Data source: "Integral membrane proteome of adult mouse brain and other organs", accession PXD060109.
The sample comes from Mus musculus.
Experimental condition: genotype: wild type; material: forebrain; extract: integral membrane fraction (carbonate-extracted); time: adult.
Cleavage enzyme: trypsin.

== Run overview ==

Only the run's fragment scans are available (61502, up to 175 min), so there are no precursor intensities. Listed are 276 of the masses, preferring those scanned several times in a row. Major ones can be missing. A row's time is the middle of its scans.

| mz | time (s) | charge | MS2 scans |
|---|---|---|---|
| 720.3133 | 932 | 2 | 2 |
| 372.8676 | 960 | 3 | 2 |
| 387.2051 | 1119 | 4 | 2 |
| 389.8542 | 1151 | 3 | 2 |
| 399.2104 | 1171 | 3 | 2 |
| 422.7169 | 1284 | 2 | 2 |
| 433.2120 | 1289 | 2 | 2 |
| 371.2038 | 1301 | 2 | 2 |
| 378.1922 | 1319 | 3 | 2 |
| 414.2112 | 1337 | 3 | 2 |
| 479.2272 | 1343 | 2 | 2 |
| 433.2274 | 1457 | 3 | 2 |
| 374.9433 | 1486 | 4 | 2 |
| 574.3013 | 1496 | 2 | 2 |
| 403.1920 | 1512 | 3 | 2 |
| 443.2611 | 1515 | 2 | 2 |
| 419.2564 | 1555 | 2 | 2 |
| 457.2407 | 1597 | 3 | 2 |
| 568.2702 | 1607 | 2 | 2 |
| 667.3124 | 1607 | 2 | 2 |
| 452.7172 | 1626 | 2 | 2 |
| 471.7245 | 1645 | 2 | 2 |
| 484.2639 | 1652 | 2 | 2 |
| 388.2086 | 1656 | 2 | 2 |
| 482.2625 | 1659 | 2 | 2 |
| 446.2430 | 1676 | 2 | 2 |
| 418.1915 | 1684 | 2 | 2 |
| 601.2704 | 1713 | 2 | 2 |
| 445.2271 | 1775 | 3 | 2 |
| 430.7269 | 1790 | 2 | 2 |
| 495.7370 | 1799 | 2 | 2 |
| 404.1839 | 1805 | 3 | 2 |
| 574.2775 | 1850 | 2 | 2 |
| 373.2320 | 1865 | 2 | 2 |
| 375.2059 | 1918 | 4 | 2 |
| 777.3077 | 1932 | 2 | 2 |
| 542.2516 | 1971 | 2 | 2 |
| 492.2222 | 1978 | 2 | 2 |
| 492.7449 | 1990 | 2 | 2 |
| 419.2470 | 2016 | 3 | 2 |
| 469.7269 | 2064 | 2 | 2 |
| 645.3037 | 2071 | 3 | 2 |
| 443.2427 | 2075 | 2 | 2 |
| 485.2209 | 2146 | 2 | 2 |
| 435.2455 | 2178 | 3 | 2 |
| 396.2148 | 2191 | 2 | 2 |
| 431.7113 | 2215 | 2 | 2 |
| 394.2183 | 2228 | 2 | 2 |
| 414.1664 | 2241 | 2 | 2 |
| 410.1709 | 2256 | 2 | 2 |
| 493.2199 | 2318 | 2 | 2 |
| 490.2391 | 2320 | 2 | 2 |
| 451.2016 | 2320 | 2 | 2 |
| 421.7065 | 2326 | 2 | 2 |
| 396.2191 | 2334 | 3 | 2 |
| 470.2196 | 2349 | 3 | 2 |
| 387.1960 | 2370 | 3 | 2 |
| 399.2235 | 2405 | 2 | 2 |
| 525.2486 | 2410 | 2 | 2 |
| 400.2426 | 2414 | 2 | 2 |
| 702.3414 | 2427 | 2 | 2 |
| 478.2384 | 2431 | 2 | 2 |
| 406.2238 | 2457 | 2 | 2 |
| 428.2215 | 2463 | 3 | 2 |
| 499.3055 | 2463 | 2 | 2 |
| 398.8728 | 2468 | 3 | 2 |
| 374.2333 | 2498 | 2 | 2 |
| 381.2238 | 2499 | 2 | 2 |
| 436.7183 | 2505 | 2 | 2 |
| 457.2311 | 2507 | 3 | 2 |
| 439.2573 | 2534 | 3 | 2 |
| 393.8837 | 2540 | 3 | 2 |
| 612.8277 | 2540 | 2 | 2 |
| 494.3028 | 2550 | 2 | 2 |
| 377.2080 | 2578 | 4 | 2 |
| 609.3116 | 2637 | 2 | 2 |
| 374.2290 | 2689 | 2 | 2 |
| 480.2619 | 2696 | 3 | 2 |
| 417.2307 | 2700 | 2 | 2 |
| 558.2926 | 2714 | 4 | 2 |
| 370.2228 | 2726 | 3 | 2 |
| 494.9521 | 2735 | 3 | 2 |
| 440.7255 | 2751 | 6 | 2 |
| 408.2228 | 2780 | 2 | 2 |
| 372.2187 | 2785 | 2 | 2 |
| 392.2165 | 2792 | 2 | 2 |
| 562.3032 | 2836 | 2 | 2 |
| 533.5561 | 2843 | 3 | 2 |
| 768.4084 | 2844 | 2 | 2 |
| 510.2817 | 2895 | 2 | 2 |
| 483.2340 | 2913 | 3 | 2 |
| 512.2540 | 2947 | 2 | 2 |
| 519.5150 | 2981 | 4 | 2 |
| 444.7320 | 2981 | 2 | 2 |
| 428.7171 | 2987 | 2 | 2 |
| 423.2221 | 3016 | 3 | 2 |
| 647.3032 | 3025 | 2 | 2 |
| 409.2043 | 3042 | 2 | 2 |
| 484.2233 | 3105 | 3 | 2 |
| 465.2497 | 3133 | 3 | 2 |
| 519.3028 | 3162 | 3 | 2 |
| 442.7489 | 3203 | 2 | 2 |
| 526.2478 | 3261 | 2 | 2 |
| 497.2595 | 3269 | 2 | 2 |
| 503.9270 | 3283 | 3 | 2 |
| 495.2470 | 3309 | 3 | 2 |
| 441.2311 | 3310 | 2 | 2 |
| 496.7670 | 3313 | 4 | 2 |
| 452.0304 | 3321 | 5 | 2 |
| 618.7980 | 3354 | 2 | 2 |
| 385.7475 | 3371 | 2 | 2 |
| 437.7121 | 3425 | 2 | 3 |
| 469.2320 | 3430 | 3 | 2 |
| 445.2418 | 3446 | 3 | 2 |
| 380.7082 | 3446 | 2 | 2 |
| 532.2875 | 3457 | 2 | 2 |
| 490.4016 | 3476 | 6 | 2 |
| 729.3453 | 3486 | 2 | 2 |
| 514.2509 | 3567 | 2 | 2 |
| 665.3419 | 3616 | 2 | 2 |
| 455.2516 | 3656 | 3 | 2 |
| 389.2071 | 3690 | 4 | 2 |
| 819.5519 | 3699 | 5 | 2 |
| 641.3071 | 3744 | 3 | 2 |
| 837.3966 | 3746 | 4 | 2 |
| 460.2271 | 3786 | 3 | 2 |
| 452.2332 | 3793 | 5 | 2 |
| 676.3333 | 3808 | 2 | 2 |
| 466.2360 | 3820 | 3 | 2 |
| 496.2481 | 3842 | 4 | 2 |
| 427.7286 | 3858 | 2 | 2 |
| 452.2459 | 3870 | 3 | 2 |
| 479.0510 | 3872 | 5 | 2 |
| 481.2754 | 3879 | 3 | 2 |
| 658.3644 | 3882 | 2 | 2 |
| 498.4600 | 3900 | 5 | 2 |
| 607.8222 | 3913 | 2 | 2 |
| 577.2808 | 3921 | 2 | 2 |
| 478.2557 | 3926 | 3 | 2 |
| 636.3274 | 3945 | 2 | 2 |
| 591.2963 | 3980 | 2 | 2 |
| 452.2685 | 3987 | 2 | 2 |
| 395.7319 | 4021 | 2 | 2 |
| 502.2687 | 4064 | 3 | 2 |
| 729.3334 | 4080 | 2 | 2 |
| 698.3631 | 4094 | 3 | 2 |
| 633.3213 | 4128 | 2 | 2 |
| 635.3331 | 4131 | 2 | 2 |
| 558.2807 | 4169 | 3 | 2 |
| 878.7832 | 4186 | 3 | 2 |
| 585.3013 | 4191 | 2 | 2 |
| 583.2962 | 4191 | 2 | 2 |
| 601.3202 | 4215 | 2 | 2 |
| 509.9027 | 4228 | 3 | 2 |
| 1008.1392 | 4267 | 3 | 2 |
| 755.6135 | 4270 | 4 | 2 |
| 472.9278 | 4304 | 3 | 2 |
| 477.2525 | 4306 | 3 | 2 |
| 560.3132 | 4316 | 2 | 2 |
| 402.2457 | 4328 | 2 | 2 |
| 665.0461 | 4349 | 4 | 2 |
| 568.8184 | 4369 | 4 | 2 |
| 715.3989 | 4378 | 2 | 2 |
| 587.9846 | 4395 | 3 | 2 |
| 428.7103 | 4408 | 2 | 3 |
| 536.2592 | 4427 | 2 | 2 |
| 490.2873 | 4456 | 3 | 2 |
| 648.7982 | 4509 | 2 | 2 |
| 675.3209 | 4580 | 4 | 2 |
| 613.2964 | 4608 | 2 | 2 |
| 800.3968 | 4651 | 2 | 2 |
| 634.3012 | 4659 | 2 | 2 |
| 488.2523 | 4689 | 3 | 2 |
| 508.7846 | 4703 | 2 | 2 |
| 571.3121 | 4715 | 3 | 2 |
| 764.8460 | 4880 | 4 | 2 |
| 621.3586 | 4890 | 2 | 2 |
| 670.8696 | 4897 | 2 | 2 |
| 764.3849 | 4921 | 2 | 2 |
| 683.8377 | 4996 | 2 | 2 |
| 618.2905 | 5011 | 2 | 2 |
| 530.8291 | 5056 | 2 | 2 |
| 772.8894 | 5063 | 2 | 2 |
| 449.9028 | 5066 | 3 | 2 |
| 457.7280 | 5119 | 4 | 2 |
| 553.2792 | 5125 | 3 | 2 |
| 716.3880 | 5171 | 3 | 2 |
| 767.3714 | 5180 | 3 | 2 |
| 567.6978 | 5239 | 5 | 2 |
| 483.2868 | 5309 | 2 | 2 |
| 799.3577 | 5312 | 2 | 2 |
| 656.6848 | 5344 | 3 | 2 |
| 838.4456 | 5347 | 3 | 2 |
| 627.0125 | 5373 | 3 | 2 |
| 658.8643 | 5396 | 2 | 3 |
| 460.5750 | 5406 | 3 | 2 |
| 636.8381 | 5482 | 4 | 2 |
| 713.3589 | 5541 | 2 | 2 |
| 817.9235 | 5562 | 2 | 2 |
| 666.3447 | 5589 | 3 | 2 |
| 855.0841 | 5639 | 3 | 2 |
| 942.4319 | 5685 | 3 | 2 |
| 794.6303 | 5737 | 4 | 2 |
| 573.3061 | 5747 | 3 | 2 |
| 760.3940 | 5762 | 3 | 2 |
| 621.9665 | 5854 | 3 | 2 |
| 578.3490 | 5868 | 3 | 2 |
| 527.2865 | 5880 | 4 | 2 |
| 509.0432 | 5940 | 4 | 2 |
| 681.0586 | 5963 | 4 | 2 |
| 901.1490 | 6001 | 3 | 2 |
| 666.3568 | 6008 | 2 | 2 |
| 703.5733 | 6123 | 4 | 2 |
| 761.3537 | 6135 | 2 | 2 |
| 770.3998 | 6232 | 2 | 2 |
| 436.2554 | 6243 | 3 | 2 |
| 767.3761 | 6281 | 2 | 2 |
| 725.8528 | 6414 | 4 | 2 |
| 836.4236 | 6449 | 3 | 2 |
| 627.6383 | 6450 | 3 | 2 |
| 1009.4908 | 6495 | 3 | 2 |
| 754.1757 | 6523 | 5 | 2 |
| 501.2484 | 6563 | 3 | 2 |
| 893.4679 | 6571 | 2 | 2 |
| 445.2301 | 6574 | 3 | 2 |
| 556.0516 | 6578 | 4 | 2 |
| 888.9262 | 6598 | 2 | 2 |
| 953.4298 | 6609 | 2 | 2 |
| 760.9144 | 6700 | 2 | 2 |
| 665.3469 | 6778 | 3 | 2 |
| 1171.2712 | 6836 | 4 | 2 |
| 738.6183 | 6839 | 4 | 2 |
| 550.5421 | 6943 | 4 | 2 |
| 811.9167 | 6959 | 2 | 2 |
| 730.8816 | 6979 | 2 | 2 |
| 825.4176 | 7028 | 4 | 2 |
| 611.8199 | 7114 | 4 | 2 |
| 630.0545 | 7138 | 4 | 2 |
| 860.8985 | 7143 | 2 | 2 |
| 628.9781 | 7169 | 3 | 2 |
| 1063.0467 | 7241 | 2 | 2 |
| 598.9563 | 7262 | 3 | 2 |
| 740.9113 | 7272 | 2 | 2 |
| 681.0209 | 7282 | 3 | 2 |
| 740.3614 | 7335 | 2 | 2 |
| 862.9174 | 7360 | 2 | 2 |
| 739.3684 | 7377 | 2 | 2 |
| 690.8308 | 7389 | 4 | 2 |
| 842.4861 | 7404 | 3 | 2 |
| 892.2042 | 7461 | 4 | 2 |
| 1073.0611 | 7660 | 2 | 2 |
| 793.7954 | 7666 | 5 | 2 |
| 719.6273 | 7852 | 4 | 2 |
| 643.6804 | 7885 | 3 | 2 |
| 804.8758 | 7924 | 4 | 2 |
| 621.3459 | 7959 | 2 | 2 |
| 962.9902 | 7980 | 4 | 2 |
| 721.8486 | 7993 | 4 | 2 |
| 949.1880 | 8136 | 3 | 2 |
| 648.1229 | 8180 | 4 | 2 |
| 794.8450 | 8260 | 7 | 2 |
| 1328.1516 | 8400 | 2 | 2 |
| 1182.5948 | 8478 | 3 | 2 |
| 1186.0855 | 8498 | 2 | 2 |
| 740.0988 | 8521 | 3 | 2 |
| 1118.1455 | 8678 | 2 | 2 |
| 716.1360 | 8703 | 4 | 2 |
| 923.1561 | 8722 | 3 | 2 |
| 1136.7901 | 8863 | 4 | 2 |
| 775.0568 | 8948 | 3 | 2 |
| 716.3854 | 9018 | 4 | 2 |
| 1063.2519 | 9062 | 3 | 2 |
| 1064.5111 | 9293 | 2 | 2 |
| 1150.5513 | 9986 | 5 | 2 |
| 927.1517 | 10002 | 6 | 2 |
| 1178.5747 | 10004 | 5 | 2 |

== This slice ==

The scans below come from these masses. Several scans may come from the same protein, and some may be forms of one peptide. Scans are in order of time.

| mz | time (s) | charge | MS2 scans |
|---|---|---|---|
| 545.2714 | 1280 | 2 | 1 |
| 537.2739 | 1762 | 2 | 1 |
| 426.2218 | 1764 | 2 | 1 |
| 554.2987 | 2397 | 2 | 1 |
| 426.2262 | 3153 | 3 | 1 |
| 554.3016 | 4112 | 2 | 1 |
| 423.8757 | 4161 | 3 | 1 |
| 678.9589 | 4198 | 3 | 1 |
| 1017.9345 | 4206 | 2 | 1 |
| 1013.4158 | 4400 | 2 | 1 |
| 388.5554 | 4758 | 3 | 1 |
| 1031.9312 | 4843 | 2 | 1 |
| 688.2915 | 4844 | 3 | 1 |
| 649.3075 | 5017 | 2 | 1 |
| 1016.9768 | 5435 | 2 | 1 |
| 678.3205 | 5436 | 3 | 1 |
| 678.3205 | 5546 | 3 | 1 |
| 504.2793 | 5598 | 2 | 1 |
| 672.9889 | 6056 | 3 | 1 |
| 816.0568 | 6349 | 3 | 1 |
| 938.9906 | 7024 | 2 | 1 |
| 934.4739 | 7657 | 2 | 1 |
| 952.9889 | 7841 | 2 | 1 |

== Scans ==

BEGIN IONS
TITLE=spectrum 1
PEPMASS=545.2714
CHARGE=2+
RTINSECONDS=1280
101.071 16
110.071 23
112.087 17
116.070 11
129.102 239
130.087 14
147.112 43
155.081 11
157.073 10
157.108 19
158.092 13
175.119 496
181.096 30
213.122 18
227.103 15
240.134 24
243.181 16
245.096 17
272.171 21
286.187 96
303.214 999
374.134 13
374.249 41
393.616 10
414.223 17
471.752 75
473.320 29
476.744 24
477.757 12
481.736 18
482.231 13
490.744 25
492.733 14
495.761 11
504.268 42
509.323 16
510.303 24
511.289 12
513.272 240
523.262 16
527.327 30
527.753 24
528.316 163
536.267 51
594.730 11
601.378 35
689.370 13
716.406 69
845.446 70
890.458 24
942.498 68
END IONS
Candidate peptides: {"M[Oxidation]PEDQVAKR": "99%"}
Ions assigned: {"immonium Q": 101.071, "immonium R-NH3": 112.087, "y1-H2O": 157.108, "y1-NH3": 158.092, "y1": 175.119, "b2-CH4SO": 181.096, "internal PE": 227.103, "b2": 245.096, "y2-NH3": 286.187, "y2": 303.214, "b3": 374.134, "y3": 374.249, "y7-H2O^2": 414.223, "y8^2": 471.752, "y4": 473.320, "prec-CH4SO^2": 513.272, "prec-H2O^2": 536.267, "y5": 601.378, "y6": 716.406, "y7": 845.446, "y8": 942.498}

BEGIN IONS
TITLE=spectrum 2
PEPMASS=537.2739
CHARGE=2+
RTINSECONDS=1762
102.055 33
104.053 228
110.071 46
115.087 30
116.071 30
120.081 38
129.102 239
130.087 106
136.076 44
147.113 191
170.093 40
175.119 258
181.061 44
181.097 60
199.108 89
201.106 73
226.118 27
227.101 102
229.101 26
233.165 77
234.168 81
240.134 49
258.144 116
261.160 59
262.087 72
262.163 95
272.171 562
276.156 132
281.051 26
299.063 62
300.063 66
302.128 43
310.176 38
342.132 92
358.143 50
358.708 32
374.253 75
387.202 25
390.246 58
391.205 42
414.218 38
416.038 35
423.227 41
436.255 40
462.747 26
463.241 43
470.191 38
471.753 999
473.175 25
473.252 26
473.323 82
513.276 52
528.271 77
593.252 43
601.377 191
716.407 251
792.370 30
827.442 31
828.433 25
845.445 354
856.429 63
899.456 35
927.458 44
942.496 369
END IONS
Relative to scan 1, the neutral mass is about 15.99 Da lighter. Recurring here: that scan's y1, y3, y4, y5, y6, y7, y8 and y8^2. Moved by the same mass: that scan's b2 to 229.101, b3 to 358.143.
Candidate peptides: {"MPEDQVAKR": "99%"}
Ions assigned: {"immonium E": 102.055, "immonium M": 104.053, "y1": 175.119, "internal PE-CO": 199.108, "a2": 201.106, "internal PE": 227.101, "b2": 229.101, "internal PED": 342.132, "b3": 358.143, "y6^2": 358.708, "y3": 374.253, "y7-H2O^2": 414.218, "y7^2": 423.227, "y8-H2O^2": 462.747, "y8-NH3^2": 463.241, "internal PEDQ": 470.191, "y8^2": 471.753, "b4": 473.175, "y4": 473.323, "prec-H2O^2": 528.271, "y5": 601.377, "y6": 716.407, "y7-H2O": 827.442, "y7-NH3": 828.433, "y7": 845.445, "y8": 942.496}

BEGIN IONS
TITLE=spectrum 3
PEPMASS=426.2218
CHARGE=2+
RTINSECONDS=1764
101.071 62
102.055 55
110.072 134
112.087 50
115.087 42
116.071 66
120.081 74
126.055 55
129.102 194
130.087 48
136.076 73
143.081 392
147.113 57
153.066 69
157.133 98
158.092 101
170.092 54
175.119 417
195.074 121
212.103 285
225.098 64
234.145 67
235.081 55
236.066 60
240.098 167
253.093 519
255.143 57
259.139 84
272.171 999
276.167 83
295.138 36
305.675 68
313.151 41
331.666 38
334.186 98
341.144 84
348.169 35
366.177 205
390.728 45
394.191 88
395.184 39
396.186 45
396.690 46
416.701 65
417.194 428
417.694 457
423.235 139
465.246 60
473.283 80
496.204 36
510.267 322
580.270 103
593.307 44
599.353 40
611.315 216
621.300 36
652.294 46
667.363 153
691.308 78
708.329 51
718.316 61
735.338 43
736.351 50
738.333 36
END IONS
Candidate peptides: {"DHIVDPR": "99%"}
Ions assigned: {"immonium H": 110.072, "immonium R-NH3": 112.087, "y1-NH3": 158.092, "y1": 175.119, "a2": 225.098, "b2-H2O": 235.081, "b2": 253.093, "y2-NH3": 255.143, "y2": 272.171, "b3-H2O": 348.169, "b3": 366.177, "b4": 465.246, "b5": 580.270, "y5": 599.353}

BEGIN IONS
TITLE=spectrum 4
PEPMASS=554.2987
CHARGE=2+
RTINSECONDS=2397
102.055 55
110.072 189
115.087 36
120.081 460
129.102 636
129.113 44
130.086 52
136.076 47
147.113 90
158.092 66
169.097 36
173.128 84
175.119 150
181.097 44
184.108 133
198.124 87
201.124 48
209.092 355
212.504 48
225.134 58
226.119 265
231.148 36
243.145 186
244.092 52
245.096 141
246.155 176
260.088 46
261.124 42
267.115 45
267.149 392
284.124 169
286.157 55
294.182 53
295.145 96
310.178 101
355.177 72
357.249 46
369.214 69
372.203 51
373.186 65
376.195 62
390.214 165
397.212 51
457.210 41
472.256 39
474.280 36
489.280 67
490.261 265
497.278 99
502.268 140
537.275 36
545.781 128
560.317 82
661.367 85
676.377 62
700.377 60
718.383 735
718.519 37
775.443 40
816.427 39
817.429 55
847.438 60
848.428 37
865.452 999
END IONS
Candidate peptides: {"NKFGTALSNR": "99%"}
Ions assigned: {"immonium F": 120.081, "immonium R": 129.113, "y1-NH3": 158.092, "internal LS-CO": 173.128, "y1": 175.119, "internal LS": 201.124, "b2-H2O": 225.134, "b2-NH3": 226.119, "b2": 243.145, "b3-H2O": 372.203, "b3-NH3": 373.186, "y3": 376.195, "b3": 390.214, "y4-NH3": 472.256, "y4": 489.280, "y9^2": 497.278, "prec-NH3^2": 545.781, "y5": 560.317, "y6": 661.367, "y7-H2O": 700.377, "y7": 718.383, "y8-H2O": 847.438, "y8-NH3": 848.428, "y8": 865.452}

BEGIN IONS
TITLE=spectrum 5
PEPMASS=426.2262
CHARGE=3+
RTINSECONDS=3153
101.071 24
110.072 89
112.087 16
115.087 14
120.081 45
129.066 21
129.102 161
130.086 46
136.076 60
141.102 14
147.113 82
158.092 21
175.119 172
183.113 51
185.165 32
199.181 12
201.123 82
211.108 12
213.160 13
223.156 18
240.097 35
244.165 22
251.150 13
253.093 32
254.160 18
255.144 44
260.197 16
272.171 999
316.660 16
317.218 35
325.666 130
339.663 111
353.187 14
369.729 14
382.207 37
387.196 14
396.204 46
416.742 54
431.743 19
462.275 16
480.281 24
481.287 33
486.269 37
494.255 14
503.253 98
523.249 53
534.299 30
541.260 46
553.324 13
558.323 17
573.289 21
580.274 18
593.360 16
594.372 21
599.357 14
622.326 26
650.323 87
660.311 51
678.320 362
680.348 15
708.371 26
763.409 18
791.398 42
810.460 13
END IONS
Relative to scan 3, the neutral mass is about 425.23 Da heavier. The peaks in common include that scan's y1 and y2. Moved by the same mass: scan 3's b2 to 678.320 (b6 here), b3 to 791.398 (b7 here).
Candidate peptides: {"[Gln->pyro-Glu]-QSVKDHIVDPR": "99%"}
Ions assigned: {"immonium Q": 101.071, "immonium H": 110.072, "immonium R-NH3": 112.087, "y1-NH3": 158.092, "y1": 175.119, "internal IV-CO": 185.165, "internal IV": 213.160, "internal HI-CO": 223.156, "internal HI": 251.150, "internal DH": 253.093, "y2-H2O": 254.160, "y2-NH3": 255.144, "y2": 272.171, "b6^2": 339.663, "y3": 387.196, "b7^2": 396.204, "y4": 486.269, "b9^2": 503.253, "b5-H2O": 523.249, "b5": 541.260, "a6": 650.323, "b6-H2O": 660.311, "b6": 678.320, "a7": 763.409, "b7": 791.398}

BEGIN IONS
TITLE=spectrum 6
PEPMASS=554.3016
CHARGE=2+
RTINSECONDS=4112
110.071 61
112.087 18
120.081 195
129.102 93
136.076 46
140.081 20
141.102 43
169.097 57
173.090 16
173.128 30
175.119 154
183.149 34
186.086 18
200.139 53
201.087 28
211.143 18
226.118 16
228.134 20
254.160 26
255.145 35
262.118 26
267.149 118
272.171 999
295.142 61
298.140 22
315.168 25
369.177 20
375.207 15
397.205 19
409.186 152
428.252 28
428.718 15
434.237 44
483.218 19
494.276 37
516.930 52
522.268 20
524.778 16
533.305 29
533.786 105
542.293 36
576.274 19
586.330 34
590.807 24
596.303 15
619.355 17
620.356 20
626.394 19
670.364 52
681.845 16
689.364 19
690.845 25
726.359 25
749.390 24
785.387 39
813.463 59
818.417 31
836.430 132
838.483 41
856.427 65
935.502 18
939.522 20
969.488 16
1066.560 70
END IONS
Candidate peptides: {"FFNIAKDPR": "99%"}
Ions assigned: {"immonium R-NH3": 112.087, "immonium F": 120.081, "y1": 175.119, "internal AK": 200.139, "internal NI": 228.134, "y2-H2O": 254.160, "y2-NH3": 255.145, "internal FN": 262.118, "a2": 267.149, "y2": 272.171, "b2": 295.142, "internal AKD": 315.168, "b3": 409.186, "internal IAKD": 428.252, "a4": 494.276, "b4": 522.268, "b5-NH3": 576.274, "y5": 586.330, "y7": 813.463, "b7-H2O": 818.417, "b7": 836.430}
Likely interfering peptide: IPAEANPLADHVSATR [z=3] - b2 211.143, y4 434.237, y5 533.305, b6 596.303, y6 670.364, y7 785.387, y8 856.427, y10 1066.560

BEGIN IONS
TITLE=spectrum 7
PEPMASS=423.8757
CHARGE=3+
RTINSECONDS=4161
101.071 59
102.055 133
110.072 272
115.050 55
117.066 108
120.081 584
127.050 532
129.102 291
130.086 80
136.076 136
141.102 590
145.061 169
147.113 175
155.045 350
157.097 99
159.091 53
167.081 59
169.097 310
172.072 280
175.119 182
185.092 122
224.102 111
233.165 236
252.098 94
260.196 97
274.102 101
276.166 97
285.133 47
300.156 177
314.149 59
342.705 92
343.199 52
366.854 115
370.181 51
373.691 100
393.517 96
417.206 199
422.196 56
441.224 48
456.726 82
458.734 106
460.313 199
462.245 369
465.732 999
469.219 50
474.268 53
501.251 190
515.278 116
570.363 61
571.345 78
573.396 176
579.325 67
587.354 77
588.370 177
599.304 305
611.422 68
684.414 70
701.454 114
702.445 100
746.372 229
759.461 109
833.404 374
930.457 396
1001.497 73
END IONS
Candidate peptides: {"GNPAPSFHWTR": "99%"}
Ions assigned: {"immonium H": 110.072, "immonium F": 120.081, "internal PA-CO": 141.102, "b2-NH3": 155.045, "internal PS-CO": 157.097, "immonium W": 159.091, "internal PS-H2O": 167.081, "internal PA": 169.097, "b2": 172.072, "y1": 175.119, "internal PS": 185.092, "b3-NH3": 252.098, "y2": 276.166, "internal FH": 285.133, "y4^2": 300.156, "y9^3": 366.854, "y5^2": 373.691, "y6^2": 417.206, "y7-H2O^2": 456.726, "y3": 462.245, "y7^2": 465.732, "internal PSFH": 469.219, "y8^2": 501.251, "y4": 599.304, "y5": 746.372, "y6": 833.404, "y7": 930.457, "y8": 1001.497}

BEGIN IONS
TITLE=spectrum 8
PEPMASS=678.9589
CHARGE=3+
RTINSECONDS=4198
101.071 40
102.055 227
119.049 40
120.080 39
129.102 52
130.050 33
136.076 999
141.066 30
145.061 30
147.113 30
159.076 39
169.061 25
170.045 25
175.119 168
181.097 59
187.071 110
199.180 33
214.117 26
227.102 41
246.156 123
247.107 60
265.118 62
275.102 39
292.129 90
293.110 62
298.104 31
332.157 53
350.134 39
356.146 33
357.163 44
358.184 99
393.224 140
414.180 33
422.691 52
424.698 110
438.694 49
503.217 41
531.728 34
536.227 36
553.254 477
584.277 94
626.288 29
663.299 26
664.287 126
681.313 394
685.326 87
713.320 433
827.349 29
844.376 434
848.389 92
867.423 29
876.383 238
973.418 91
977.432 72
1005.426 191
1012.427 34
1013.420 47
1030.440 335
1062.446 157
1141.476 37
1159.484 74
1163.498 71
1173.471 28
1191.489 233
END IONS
Candidate peptides: {"SGGRPEEYEGEYQC[Carbamidomethyl]FAR": "99%"}
Ions assigned: {"immonium Q": 101.071, "immonium E": 102.055, "immonium F": 120.080, "immonium Y": 136.076, "b2": 145.061, "internal EG-CO": 159.076, "internal EG-H2O": 169.061, "y1": 175.119, "internal EG": 187.071, "internal PE": 227.102, "y2": 246.156, "internal EY-CO": 265.118, "internal EY-H2O": 275.102, "internal YQ": 292.129, "internal EY": 293.110, "internal YEG": 350.134, "internal PEE": 356.146, "b7^2": 357.163, "b4": 358.184, "y3": 393.224, "y6-NH3^2": 414.180, "y6^2": 422.691, "b8^2": 438.694, "b9^2": 503.217, "b10^2": 531.728, "y4-NH3": 536.227, "y4": 553.254, "b6": 584.277, "y5-NH3": 664.287, "y5": 681.313, "a7": 685.326, "b7": 713.320, "y6-NH3": 827.349, "y6": 844.376, "a8": 848.389, "b8": 876.383, "y7": 973.418, "a9": 977.432, "b9": 1005.426, "y8-H2O": 1012.427, "y8-NH3": 1013.420, "y8": 1030.440, "b10": 1062.446, "y9-H2O": 1141.476, "y9": 1159.484, "a11": 1163.498, "b11-H2O": 1173.471, "b11": 1191.489}

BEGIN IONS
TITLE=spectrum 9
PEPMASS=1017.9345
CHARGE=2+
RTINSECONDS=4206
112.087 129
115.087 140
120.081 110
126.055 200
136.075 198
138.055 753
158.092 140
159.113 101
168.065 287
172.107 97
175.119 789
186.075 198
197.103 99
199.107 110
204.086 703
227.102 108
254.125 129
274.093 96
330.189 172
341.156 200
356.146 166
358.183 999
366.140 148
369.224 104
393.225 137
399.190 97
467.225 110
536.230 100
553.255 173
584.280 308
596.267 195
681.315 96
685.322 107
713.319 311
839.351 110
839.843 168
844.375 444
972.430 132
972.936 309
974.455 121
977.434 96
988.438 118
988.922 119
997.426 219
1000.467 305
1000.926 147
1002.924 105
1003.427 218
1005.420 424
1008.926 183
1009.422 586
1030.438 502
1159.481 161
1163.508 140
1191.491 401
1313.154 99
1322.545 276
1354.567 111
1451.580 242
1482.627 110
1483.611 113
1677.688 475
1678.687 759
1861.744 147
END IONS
The same neutral mass as scan 8, in a different charge state and at about the same time. Shared peaks include scan 8's b11, y1, y3, y4, y5, y6, y8 and y9.
Candidate peptides: {"SGGRPEEYEGEYQC[Carbamidomethyl]FAR": "99%"}
Ions assigned: {"immonium R-NH3": 112.087, "immonium F": 120.081, "immonium Y": 136.075, "y1-NH3": 158.092, "y1": 175.119, "internal PE-CO": 199.107, "internal PE": 227.102, "a4": 330.189, "b4-NH3": 341.156, "internal PEE": 356.146, "b4": 358.183, "y3": 393.225, "y4-NH3": 536.230, "y4": 553.255, "b6": 584.280, "y5": 681.315, "a7": 685.322, "b7": 713.319, "y13^2": 839.351, "y6": 844.375, "a9": 977.434, "b9": 1005.420, "prec-H2O^2": 1008.926, "prec-NH3^2": 1009.422, "y8": 1030.438, "y9": 1159.481, "b11": 1191.491, "y10": 1322.545, "b12": 1354.567, "y11": 1451.580, "b13": 1482.627, "y13": 1677.688, "y13 iso1": 1678.687}

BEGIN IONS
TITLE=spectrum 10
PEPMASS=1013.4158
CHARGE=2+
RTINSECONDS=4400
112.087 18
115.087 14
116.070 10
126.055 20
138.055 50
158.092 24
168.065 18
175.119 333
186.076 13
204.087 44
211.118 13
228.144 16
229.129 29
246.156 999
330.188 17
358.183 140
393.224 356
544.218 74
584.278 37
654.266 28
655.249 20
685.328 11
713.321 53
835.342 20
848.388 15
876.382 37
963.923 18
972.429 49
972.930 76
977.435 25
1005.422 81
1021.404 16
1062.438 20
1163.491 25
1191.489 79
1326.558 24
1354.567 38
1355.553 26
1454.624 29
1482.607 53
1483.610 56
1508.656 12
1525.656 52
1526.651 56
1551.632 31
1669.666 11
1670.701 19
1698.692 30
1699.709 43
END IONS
Against scan 9, the neutral mass is about 9.04 Da lighter. The peaks in common include that scan's b4, b6, b7, b9, b11, b13, y1 and y3. Moved by the same mass: that scan's y4 to 544.218, y6 to 835.342, y8 to 1021.404.
Candidate peptides: {"SGGRPEEYEGEYQC[Trioxidation]FAR": "90%"}
Ions assigned: {"immonium R-NH3": 112.087, "y1-NH3": 158.092, "y1": 175.119, "y2-H2O": 228.144, "y2-NH3": 229.129, "y2": 246.156, "a4": 330.188, "b4": 358.183, "y3": 393.224, "y4": 544.218, "b6": 584.278, "y5-NH3": 655.249, "a7": 685.328, "b7": 713.321, "y6": 835.342, "a8": 848.388, "b8": 876.382, "a9": 977.435, "b9": 1005.422, "y8": 1021.404, "b10": 1062.438, "a11": 1163.491, "b11": 1191.489, "a13": 1454.624, "b13": 1482.607, "b13 iso1": 1483.610}

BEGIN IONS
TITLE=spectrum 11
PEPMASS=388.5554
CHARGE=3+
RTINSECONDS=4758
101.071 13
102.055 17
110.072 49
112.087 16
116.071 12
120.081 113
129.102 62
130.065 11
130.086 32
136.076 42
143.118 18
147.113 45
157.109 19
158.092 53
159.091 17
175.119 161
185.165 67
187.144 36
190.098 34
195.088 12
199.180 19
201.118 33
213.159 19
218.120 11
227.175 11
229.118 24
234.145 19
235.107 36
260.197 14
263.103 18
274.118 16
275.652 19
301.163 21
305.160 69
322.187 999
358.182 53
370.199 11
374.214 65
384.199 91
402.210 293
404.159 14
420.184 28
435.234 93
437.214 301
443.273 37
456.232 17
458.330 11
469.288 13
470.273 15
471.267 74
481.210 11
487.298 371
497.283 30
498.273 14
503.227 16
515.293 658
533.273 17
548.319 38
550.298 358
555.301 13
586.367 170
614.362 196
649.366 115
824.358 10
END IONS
Candidate peptides: {"RSGTLVIDFR": "99%"}
Ions assigned: {"immonium R-NH3": 112.087, "immonium F": 120.081, "y1-H2O": 157.109, "y1-NH3": 158.092, "y1": 175.119, "internal LV-CO": 185.165, "internal LV": 213.159, "internal ID": 229.118, "internal DF-CO": 235.107, "internal DF": 263.103, "y4^2": 275.652, "b3": 301.163, "y2-NH3": 305.160, "y2": 322.187, "a4": 374.214, "b4-H2O": 384.199, "b4": 402.210, "y3-NH3": 420.184, "y3": 437.214, "a5": 487.298, "b5-H2O": 497.283, "b5": 515.293, "y4-NH3": 533.273, "y4": 550.298, "a6": 586.367, "b6": 614.362, "y5": 649.366}

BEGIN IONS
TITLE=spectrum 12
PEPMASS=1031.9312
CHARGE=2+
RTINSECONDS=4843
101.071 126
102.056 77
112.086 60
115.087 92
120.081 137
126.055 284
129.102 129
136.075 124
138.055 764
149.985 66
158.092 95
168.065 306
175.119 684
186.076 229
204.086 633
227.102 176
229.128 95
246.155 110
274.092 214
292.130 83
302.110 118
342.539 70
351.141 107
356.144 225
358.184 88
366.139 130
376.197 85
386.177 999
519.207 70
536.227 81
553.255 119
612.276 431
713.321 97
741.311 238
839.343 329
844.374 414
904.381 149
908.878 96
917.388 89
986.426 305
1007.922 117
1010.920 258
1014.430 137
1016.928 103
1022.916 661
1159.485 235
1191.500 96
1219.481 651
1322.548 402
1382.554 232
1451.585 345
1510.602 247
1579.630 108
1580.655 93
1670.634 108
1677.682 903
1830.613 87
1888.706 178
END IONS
Compared with scan 8, the neutral mass is about 27.99 Da heavier. Recurring here: scan 8's y1, y2, y4, y6 and y9. Moved by the same mass: that scan's b4 to 386.177, b6 to 612.276, b7 to 741.311, b8 to 904.381, b11 to 1219.481.
Candidate peptides: {"[Formyl]-SGGRPEEYEGEYQC[Carbamidomethyl]FAR": "75%", "S[Formyl]GGRPEEYEGEYQC[Carbamidomethyl]FAR": "10%"}
Too few site-determining ions to place the modification firmly.
Ions assigned, assuming the first: {"immonium Q": 101.071, "immonium E": 102.056, "immonium R-NH3": 112.086, "immonium F": 120.081, "immonium Y": 136.075, "y1-NH3": 158.092, "y1": 175.119, "internal PE": 227.102, "y2-NH3": 229.128, "y2": 246.155, "internal YQ": 292.130, "internal PEE": 356.144, "a4": 358.184, "y3-NH3": 376.197, "b4": 386.177, "internal PEEY": 519.207, "y4-NH3": 536.227, "y4": 553.255, "b6": 612.276, "a7": 713.321, "b7": 741.311, "y13^2": 839.343, "y6": 844.374, "b8": 904.381, "y14-NH3^2": 908.878, "y14^2": 917.388, "prec-H2O^2": 1022.916, "y9": 1159.485, "b11": 1219.481, "y10": 1322.548, "b12": 1382.554, "y11": 1451.585, "b13": 1510.602, "y12": 1580.655, "b14": 1670.634, "y13": 1677.682}

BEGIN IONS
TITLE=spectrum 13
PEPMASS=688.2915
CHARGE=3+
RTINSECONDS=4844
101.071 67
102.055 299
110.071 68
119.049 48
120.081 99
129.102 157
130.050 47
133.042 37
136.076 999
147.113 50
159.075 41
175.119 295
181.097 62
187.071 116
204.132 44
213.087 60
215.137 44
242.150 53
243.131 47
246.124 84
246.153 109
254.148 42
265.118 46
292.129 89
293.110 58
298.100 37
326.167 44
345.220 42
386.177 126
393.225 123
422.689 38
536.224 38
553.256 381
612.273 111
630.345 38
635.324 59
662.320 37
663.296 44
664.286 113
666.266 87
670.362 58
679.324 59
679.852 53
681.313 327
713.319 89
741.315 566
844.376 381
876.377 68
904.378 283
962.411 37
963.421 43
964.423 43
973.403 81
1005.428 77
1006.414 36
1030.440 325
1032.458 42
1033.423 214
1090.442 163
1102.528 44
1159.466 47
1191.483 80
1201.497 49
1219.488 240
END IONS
Relative to scan 8, the neutral mass is about 28.00 Da heavier. Recurring here: that scan's y1, y2, y3, y4, y5, y6, y6^2 and y8. Shifted by that mass: scan 8's b4 to 386.177, b6 to 612.273, b7 to 741.315, b8 to 904.378, b9 to 1033.423.
Candidate peptides: {"[Formyl]-SGGRPEEYEGEYQC[Carbamidomethyl]FAR": "70%", "S[Formyl]GGRPEEYEGEYQC[Carbamidomethyl]FAR": "15%"}
Too few site-determining ions to place the modification firmly.
Ions assigned, assuming the first: {"immonium Q": 101.071, "immonium E": 102.055, "immonium F": 120.081, "immonium C(cam)": 133.042, "immonium Y": 136.076, "internal EG-CO": 159.075, "y1": 175.119, "internal EG": 187.071, "y2": 246.153, "internal EY-CO": 265.118, "internal YQ": 292.129, "internal EY": 293.110, "b4": 386.177, "y3": 393.225, "y6^2": 422.689, "y4-NH3": 536.224, "y4": 553.256, "b6": 612.273, "y5-NH3": 664.286, "y5": 681.313, "a7": 713.319, "b7": 741.315, "y6": 844.376, "b8": 904.378, "a9": 1005.428, "y8": 1030.440, "b9": 1033.423, "b10": 1090.442, "a11": 1191.483, "b11": 1219.488}

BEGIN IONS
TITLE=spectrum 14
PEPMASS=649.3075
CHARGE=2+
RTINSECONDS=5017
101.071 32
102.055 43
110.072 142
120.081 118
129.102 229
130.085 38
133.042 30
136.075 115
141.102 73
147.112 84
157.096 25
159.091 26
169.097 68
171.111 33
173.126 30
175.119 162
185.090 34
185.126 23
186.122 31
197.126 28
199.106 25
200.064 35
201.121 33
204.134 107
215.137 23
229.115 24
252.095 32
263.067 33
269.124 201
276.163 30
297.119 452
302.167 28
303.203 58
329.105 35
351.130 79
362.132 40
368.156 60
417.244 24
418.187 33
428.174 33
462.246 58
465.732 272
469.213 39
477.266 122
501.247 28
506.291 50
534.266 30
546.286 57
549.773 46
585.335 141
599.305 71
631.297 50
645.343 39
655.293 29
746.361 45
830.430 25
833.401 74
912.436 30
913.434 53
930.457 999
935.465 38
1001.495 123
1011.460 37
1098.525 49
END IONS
Relative to scan 7, this peptide measures about 28.00 Da heavier. Recurring here: scan 7's y2, y3, y4, y6, y7, y7^2, y8 and y8^2. Moved by the same mass: scan 7's b2 to 200.064.
Candidate peptides: {"[Formyl]-GNPAPSFHWTR": "85%"}
Ions assigned: {"immonium H": 110.072, "immonium F": 120.081, "internal PA-CO": 141.102, "internal PS-CO": 157.096, "immonium W": 159.091, "internal PA": 169.097, "y1": 175.119, "internal PS": 185.090, "b2": 200.064, "a3": 269.124, "y2": 276.163, "b3": 297.119, "b4-NH3": 351.130, "b4": 368.156, "y3": 462.246, "y7^2": 465.732, "y8^2": 501.247, "y9^2": 549.773, "y4": 599.305, "internal PSFHW": 655.293, "y6": 833.401, "y7-H2O": 912.436, "y7-NH3": 913.434, "y7": 930.457, "y8": 1001.495}

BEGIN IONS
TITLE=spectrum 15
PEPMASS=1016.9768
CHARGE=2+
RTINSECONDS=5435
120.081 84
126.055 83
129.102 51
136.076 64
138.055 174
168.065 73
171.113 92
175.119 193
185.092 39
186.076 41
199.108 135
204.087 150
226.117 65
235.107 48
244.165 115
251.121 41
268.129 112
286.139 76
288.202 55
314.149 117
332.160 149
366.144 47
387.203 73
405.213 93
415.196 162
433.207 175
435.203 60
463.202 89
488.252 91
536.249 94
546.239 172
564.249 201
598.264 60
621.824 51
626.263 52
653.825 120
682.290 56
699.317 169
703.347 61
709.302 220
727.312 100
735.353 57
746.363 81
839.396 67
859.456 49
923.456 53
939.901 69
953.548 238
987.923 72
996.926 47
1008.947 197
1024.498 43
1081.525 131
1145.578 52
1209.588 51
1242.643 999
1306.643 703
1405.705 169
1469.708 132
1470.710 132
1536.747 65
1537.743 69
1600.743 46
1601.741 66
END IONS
Candidate peptides: {"TPSFMYPQGTSSSQM[Oxidation]VLR": "99%"}
Ions assigned: {"immonium F": 120.081, "immonium Y": 136.076, "a2": 171.113, "y1": 175.119, "internal PS": 185.092, "b2": 199.108, "internal PQ": 226.117, "internal SF": 235.107, "b3-H2O": 268.129, "b3": 286.139, "y2": 288.202, "internal PSF-H2O": 314.149, "internal PSF": 332.160, "a4": 405.213, "b4-H2O": 415.196, "b4": 433.207, "internal PSFM": 463.202, "internal QM[Oxidation]VL": 488.252, "a5": 536.249, "b5-H2O": 546.239, "b5": 564.249, "y12-CH4SO^2": 621.824, "internal PSFMY": 626.263, "y12^2": 653.825, "a6": 699.317, "b6-H2O": 709.302, "b6": 727.312, "y13^2": 735.353, "y8-CH4SO": 859.456, "y8": 923.456, "y9": 1024.498, "y10": 1081.525, "y11": 1209.588, "y12-CH4SO": 1242.643, "y12": 1306.643, "y13-CH4SO": 1405.705, "y13": 1469.708, "y13 iso1": 1470.710, "y14-CH4SO": 1536.747, "y14-CH4SO iso1": 1537.743, "y14": 1600.743, "y14 iso1": 1601.741}

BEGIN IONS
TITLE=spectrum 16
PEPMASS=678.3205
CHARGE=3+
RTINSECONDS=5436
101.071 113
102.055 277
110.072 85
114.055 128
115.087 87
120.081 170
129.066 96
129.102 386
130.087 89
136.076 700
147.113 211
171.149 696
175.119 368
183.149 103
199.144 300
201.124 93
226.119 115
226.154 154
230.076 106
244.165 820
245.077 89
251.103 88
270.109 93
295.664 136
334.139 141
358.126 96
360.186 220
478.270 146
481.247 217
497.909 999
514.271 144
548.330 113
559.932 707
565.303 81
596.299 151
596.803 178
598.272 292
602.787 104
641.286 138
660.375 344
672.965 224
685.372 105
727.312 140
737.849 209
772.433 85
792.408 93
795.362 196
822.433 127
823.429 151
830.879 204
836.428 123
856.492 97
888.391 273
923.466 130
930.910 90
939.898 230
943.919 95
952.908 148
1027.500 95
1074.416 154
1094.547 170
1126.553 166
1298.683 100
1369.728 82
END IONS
Same neutral mass as scan 15, in a different charge state and at about the same time. Shared peaks include that scan's b6, y1 and y8.
Candidate peptides: {"TPSFMYPQGTSSSQM[Oxidation]VLR": "60%"}
Ions assigned: {"immonium Q": 101.071, "immonium F": 120.081, "immonium Y": 136.076, "y1": 175.119, "y11-H2O^2": 596.299, "y11-H2O^2 iso1": 596.803, "b6": 727.312, "y7-CH4SO": 772.433, "y7": 836.428, "y8": 923.466}

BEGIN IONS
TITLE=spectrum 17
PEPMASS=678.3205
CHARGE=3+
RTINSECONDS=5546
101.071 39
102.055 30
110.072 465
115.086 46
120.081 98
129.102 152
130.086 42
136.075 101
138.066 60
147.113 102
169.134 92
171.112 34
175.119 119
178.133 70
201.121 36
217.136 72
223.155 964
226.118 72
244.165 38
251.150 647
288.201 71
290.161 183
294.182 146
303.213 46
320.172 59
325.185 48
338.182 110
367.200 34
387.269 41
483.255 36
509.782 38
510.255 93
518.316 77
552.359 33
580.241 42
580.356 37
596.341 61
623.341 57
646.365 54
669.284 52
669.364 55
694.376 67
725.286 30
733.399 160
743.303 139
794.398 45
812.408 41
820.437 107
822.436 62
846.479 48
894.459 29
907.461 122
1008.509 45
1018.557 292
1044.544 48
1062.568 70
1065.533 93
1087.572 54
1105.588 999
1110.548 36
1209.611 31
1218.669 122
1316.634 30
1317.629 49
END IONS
Candidate peptides: {"TPSFM[Oxidation]YPQGTSSSQMVLR": "99%"}
Ions assigned: {"immonium Q": 101.071, "immonium F": 120.081, "immonium Y": 136.075, "a2": 171.112, "y1": 175.119, "y2": 288.201, "y6^2": 367.200, "y3": 387.269, "y4": 518.316, "b5": 580.241, "y5": 646.365, "b6-H2O": 725.286, "y6": 733.399, "b6": 743.303, "y7": 820.437, "y8": 907.461, "y9": 1008.509, "y10": 1065.533}
Likely interfering peptide: HISPVQALSEFK [z=2] - y1 147.113, b2 251.150, y2 294.182, b3 338.182, y4 510.255, y5 623.341, y6 694.376, y7 822.436, b8 846.479, y9 1018.557, y10 1105.588, y11 1218.669

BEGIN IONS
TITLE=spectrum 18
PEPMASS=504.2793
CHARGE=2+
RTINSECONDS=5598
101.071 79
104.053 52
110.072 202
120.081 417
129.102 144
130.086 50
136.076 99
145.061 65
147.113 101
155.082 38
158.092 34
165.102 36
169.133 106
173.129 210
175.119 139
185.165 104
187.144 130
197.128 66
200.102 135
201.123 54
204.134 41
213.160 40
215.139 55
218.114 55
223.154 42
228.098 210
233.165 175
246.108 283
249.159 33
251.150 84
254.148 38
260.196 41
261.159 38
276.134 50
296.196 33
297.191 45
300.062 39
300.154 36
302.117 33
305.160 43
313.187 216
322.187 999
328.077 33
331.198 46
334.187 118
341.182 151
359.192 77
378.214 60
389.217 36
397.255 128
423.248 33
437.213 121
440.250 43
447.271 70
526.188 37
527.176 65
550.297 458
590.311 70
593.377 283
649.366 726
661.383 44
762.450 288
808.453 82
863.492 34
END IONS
Compared with scan 11, the neutral mass is about 156.10 Da lighter. Recurring here: scan 11's y1, y2, y3, y4 and y5. Moved by the same mass: scan 11's b3 to 145.061 (b2 here), b4 to 246.108 (b3 here), b5 to 359.192 (b4 here).
Candidate peptides: {"SGTLVIDFR": "99%"}
Ions assigned: {"immonium F": 120.081, "b2": 145.061, "y1-NH3": 158.092, "y1": 175.119, "internal LV-CO": 185.165, "internal TL-CO": 187.144, "internal TL-H2O": 197.128, "internal LV": 213.160, "internal TL": 215.139, "a3": 218.114, "b3-H2O": 228.098, "b3": 246.108, "y2-NH3": 305.160, "y2": 322.187, "a4": 331.198, "b4-H2O": 341.182, "b4": 359.192, "y7-H2O^2": 423.248, "y3": 437.213, "b5-H2O": 440.250, "y4": 550.297, "y5": 649.366, "y6": 762.450, "y7": 863.492}

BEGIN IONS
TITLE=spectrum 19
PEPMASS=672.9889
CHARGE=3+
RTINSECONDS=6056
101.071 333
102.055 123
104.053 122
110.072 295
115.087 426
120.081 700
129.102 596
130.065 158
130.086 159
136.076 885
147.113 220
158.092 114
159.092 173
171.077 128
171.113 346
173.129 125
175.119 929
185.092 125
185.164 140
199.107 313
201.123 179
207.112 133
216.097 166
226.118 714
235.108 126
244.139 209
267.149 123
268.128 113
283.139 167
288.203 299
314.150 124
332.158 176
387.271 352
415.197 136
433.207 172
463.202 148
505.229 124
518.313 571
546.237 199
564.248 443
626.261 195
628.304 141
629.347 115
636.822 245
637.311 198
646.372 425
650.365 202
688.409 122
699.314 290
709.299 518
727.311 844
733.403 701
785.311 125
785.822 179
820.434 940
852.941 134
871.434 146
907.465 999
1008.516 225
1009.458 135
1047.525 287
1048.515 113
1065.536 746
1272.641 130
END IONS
Compared with scan 15, the neutral mass is about 15.99 Da lighter. The peaks in common include scan 15's b2, b4, b5, b6, y1 and y2. Shifted by that mass: scan 15's y8 to 907.465, y9 to 1008.516, y10 to 1065.536.
Candidate peptides: {"TPSFMYPQGTSSSQMVLR": "99%"}
Ions assigned: {"immonium Q": 101.071, "immonium M": 104.053, "immonium F": 120.081, "immonium Y": 136.076, "y1-NH3": 158.092, "a2": 171.113, "y1": 175.119, "internal PS": 185.092, "b2": 199.107, "internal SF-CO": 207.112, "internal SQ": 216.097, "internal PQ": 226.118, "internal SF": 235.108, "b3-H2O": 268.128, "internal PQG": 283.139, "y2": 288.203, "internal PSF-H2O": 314.150, "internal PSF": 332.158, "y3": 387.271, "b4-H2O": 415.197, "b4": 433.207, "internal PSFM": 463.202, "y4": 518.313, "b5-H2O": 546.237, "b5": 564.248, "internal PSFMY": 626.261, "y5-NH3": 629.347, "y12-H2O^2": 636.822, "y12-NH3^2": 637.311, "y5": 646.372, "a6": 699.314, "b6-H2O": 709.299, "b6": 727.311, "y6": 733.403, "y7": 820.434, "y8": 907.465, "y9": 1008.516, "y10-H2O": 1047.525, "y10-NH3": 1048.515, "y10": 1065.536, "y12-H2O": 1272.641}

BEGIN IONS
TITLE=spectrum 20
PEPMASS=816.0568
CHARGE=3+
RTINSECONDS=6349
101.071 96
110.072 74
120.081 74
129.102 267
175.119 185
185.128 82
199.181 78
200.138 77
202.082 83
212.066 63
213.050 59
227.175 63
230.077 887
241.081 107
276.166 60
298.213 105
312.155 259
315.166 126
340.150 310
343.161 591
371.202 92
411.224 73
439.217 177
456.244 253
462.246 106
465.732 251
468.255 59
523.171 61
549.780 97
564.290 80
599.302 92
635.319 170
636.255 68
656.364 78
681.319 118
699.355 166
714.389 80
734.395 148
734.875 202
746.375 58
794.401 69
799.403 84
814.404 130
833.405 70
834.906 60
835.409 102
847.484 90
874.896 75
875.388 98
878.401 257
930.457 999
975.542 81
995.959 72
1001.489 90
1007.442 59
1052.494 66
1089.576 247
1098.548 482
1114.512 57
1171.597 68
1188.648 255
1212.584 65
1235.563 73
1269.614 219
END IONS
Against scan 7, this peptide measures about 1176.54 Da heavier. Shared peaks include scan 7's y2, y3, y4, y5, y6, y7, y7^2 and y8.
Candidate peptides: {"DNILIEC[Trioxidation]EAKGNPAPSFHWTR": "90%"}
Ions assigned: {"immonium H": 110.072, "immonium F": 120.081, "y1": 175.119, "internal IL-CO": 199.181, "internal AK": 200.138, "a2": 202.082, "b2-H2O": 212.066, "b2-NH3": 213.050, "internal IL": 227.175, "b2": 230.077, "y2": 276.166, "a3": 315.166, "b3": 343.161, "internal AKGN": 371.202, "b4-NH3": 439.217, "b4": 456.244, "y3": 462.246, "y7^2": 465.732, "internal IEC[Trioxidation]E": 523.171, "y9^2": 549.780, "y4": 599.302, "y12^2": 699.355, "y13^2": 734.875, "y5": 746.375, "y14^2": 799.403, "y6": 833.405, "y15^2": 874.896, "y7": 930.457, "y17^2": 995.959, "y8": 1001.489, "y18^2": 1052.494, "y9": 1098.548, "y10": 1212.584, "y11": 1269.614}

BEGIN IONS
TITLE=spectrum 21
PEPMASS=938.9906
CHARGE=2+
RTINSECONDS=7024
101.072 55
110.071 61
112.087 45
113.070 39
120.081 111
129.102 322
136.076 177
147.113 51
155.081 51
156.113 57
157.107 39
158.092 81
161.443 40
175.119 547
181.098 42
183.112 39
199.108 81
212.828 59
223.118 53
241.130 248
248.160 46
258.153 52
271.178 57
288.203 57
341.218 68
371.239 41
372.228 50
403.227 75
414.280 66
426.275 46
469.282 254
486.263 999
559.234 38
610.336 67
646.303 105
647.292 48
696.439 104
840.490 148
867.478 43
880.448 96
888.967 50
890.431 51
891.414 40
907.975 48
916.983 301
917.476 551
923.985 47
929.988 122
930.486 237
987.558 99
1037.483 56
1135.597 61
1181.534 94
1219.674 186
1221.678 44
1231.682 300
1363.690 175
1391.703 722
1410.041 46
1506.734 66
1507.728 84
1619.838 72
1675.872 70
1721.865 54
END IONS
Candidate peptides: {"TRLDC[Carbamidomethyl]PFFGSPIPTLR": "99%"}
Ions assigned: {"immonium R-NH3": 112.087, "immonium F": 120.081, "y1-H2O": 157.107, "y1-NH3": 158.092, "y1": 175.119, "internal PT-H2O": 181.098, "internal PT": 199.108, "b2-NH3": 241.130, "b2": 258.153, "y2-NH3": 271.178, "y2": 288.203, "b3": 371.239, "y3-NH3": 372.228, "y4-NH3": 469.282, "b4": 486.263, "b5": 646.303, "y6": 696.439, "y8": 840.490, "b7": 890.431, "prec-H2O^2": 929.988, "prec-NH3^2": 930.486, "y9": 987.558, "b8": 1037.483, "b10": 1181.534, "y11": 1231.682, "y13": 1506.734, "y13 iso1": 1507.728, "y14": 1619.838}

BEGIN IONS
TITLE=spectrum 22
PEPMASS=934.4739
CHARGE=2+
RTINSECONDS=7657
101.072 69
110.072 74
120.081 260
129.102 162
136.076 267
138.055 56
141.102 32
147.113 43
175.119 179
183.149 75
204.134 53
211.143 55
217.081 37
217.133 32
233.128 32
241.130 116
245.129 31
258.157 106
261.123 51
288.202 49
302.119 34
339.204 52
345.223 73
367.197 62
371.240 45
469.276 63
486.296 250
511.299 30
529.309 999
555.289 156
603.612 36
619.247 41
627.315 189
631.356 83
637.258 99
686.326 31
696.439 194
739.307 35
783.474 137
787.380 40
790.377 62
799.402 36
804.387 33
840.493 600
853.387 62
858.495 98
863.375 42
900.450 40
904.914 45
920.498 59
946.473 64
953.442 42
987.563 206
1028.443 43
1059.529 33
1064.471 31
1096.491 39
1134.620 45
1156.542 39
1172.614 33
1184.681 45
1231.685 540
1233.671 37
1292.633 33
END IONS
Compared with scan 21, this peptide measures about 9.03 Da lighter. Shared peaks include scan 21's b2, b3, y1, y2, y6, y8, y9 and y11. Moved by the same mass: that scan's b5 to 637.258, b8 to 1028.443.
Candidate peptides: {"TRLDC[Trioxidation]PFFGSPIPTLR": "90%"}
Ions assigned: {"immonium F": 120.081, "y1": 175.119, "internal PI-CO": 183.149, "internal PI": 211.143, "internal PF-CO": 217.133, "b2-NH3": 241.130, "internal PF": 245.129, "b2": 258.157, "y2": 288.202, "b3": 371.240, "y4-NH3": 469.276, "y4": 486.296, "b5-H2O": 619.247, "b5": 637.258, "y6": 696.439, "y7": 783.474, "y8": 840.493, "b7-H2O": 863.375, "y9": 987.563, "b8": 1028.443, "y10": 1134.620, "y11": 1231.685}

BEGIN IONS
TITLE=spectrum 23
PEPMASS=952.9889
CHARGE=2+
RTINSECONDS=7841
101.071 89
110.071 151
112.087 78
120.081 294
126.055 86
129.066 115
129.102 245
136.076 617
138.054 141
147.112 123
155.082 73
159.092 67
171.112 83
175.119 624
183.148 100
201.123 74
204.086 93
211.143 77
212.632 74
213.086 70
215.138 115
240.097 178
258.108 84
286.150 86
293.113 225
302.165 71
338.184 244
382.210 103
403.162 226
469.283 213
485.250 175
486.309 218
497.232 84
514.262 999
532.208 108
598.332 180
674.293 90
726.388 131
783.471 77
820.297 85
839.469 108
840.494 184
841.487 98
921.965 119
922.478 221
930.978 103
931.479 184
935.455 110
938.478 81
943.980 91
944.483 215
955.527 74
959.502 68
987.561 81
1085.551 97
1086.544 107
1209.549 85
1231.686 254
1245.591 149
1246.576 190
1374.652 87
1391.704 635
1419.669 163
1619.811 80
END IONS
Against scan 21, this peptide measures about 28.00 Da heavier. Shared peaks include that scan's y1, y8, y9, y11 and y14. Shifted by that mass: that scan's b2 to 286.150, b4 to 514.262, b5 to 674.293, b10 to 1209.549.
Candidate peptides: {"[Formyl]-TRLDC[Carbamidomethyl]PFFGSPIPTLR": "85%"}
Ions assigned: {"immonium R-NH3": 112.087, "immonium F": 120.081, "y1": 175.119, "internal PI-CO": 183.148, "internal PI": 211.143, "internal TL": 215.138, "b2": 286.150, "b3-NH3": 382.210, "y4-NH3": 469.283, "y4": 486.309, "b4-NH3": 497.232, "b4": 514.262, "b5": 674.293, "y7": 783.471, "y8": 840.494, "prec-H2O^2": 943.980, "prec-NH3^2": 944.483, "y9": 987.561, "b10": 1209.549, "y11": 1231.686, "y12": 1391.704, "b12": 1419.669, "y14": 1619.811}

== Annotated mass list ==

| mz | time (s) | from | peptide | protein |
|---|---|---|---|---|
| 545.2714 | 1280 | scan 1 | M[Oxidation]PEDQVAKR | Nfasc |
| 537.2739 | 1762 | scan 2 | MPEDQVAKR | Nfasc |
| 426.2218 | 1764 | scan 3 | DHIVDPR | Nfasc |
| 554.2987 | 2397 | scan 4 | NKFGTALSNR | Nfasc |
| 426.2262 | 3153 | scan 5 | [Gln->pyro-Glu]-QSVKDHIVDPR | Nfasc |
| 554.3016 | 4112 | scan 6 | FFNIAKDPR | Nfasc |
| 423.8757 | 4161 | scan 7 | GNPAPSFHWTR | Nfasc |
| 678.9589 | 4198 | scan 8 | SGGRPEEYEGEYQC[Carbamidomethyl]FAR | Nfasc |
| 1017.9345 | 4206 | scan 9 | SGGRPEEYEGEYQC[Carbamidomethyl]FAR | Nfasc |
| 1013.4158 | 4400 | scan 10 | SGGRPEEYEGEYQC[Trioxidation]FAR | Nfasc |
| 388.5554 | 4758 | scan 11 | RSGTLVIDFR | Nfasc |
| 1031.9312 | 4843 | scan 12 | [Formyl]-SGGRPEEYEGEYQC[Carbamidomethyl]FAR (site uncertain) | Nfasc |
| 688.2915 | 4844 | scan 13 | [Formyl]-SGGRPEEYEGEYQC[Carbamidomethyl]FAR (site uncertain) | Nfasc |
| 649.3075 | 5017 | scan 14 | [Formyl]-GNPAPSFHWTR | Nfasc |
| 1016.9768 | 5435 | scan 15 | TPSFMYPQGTSSSQM[Oxidation]VLR | Nfasc |
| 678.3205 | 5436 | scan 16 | TPSFMYPQGTSSSQM[Oxidation]VLR (uncertain) | Nfasc, if the peptide is right |
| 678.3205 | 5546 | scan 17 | TPSFM[Oxidation]YPQGTSSSQMVLR | Nfasc |
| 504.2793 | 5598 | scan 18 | SGTLVIDFR | Nfasc |
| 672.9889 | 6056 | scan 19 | TPSFMYPQGTSSSQMVLR | Nfasc |
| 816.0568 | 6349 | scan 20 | DNILIEC[Trioxidation]EAKGNPAPSFHWTR | Nfasc |
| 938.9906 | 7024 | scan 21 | TRLDC[Carbamidomethyl]PFFGSPIPTLR | Nfasc |
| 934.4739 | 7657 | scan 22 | TRLDC[Trioxidation]PFFGSPIPTLR | Nfasc |
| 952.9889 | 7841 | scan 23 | [Formyl]-TRLDC[Carbamidomethyl]PFFGSPIPTLR | Nfasc |

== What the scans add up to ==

- Scans 1, 2, 3, 4, 5, 6, 7, 8, 9, 10, 11, 12, 13, 14, 15, 17, 18, 19, 20, 21, 22 and 23: 12 peptides of Neurofascin (Nfasc, Q810U3). These scans cover residues 46-77, 81-89, 95-131, 243-260, 448-463 and 527-535 of its 1240 residues. Scan 16 may belong here too.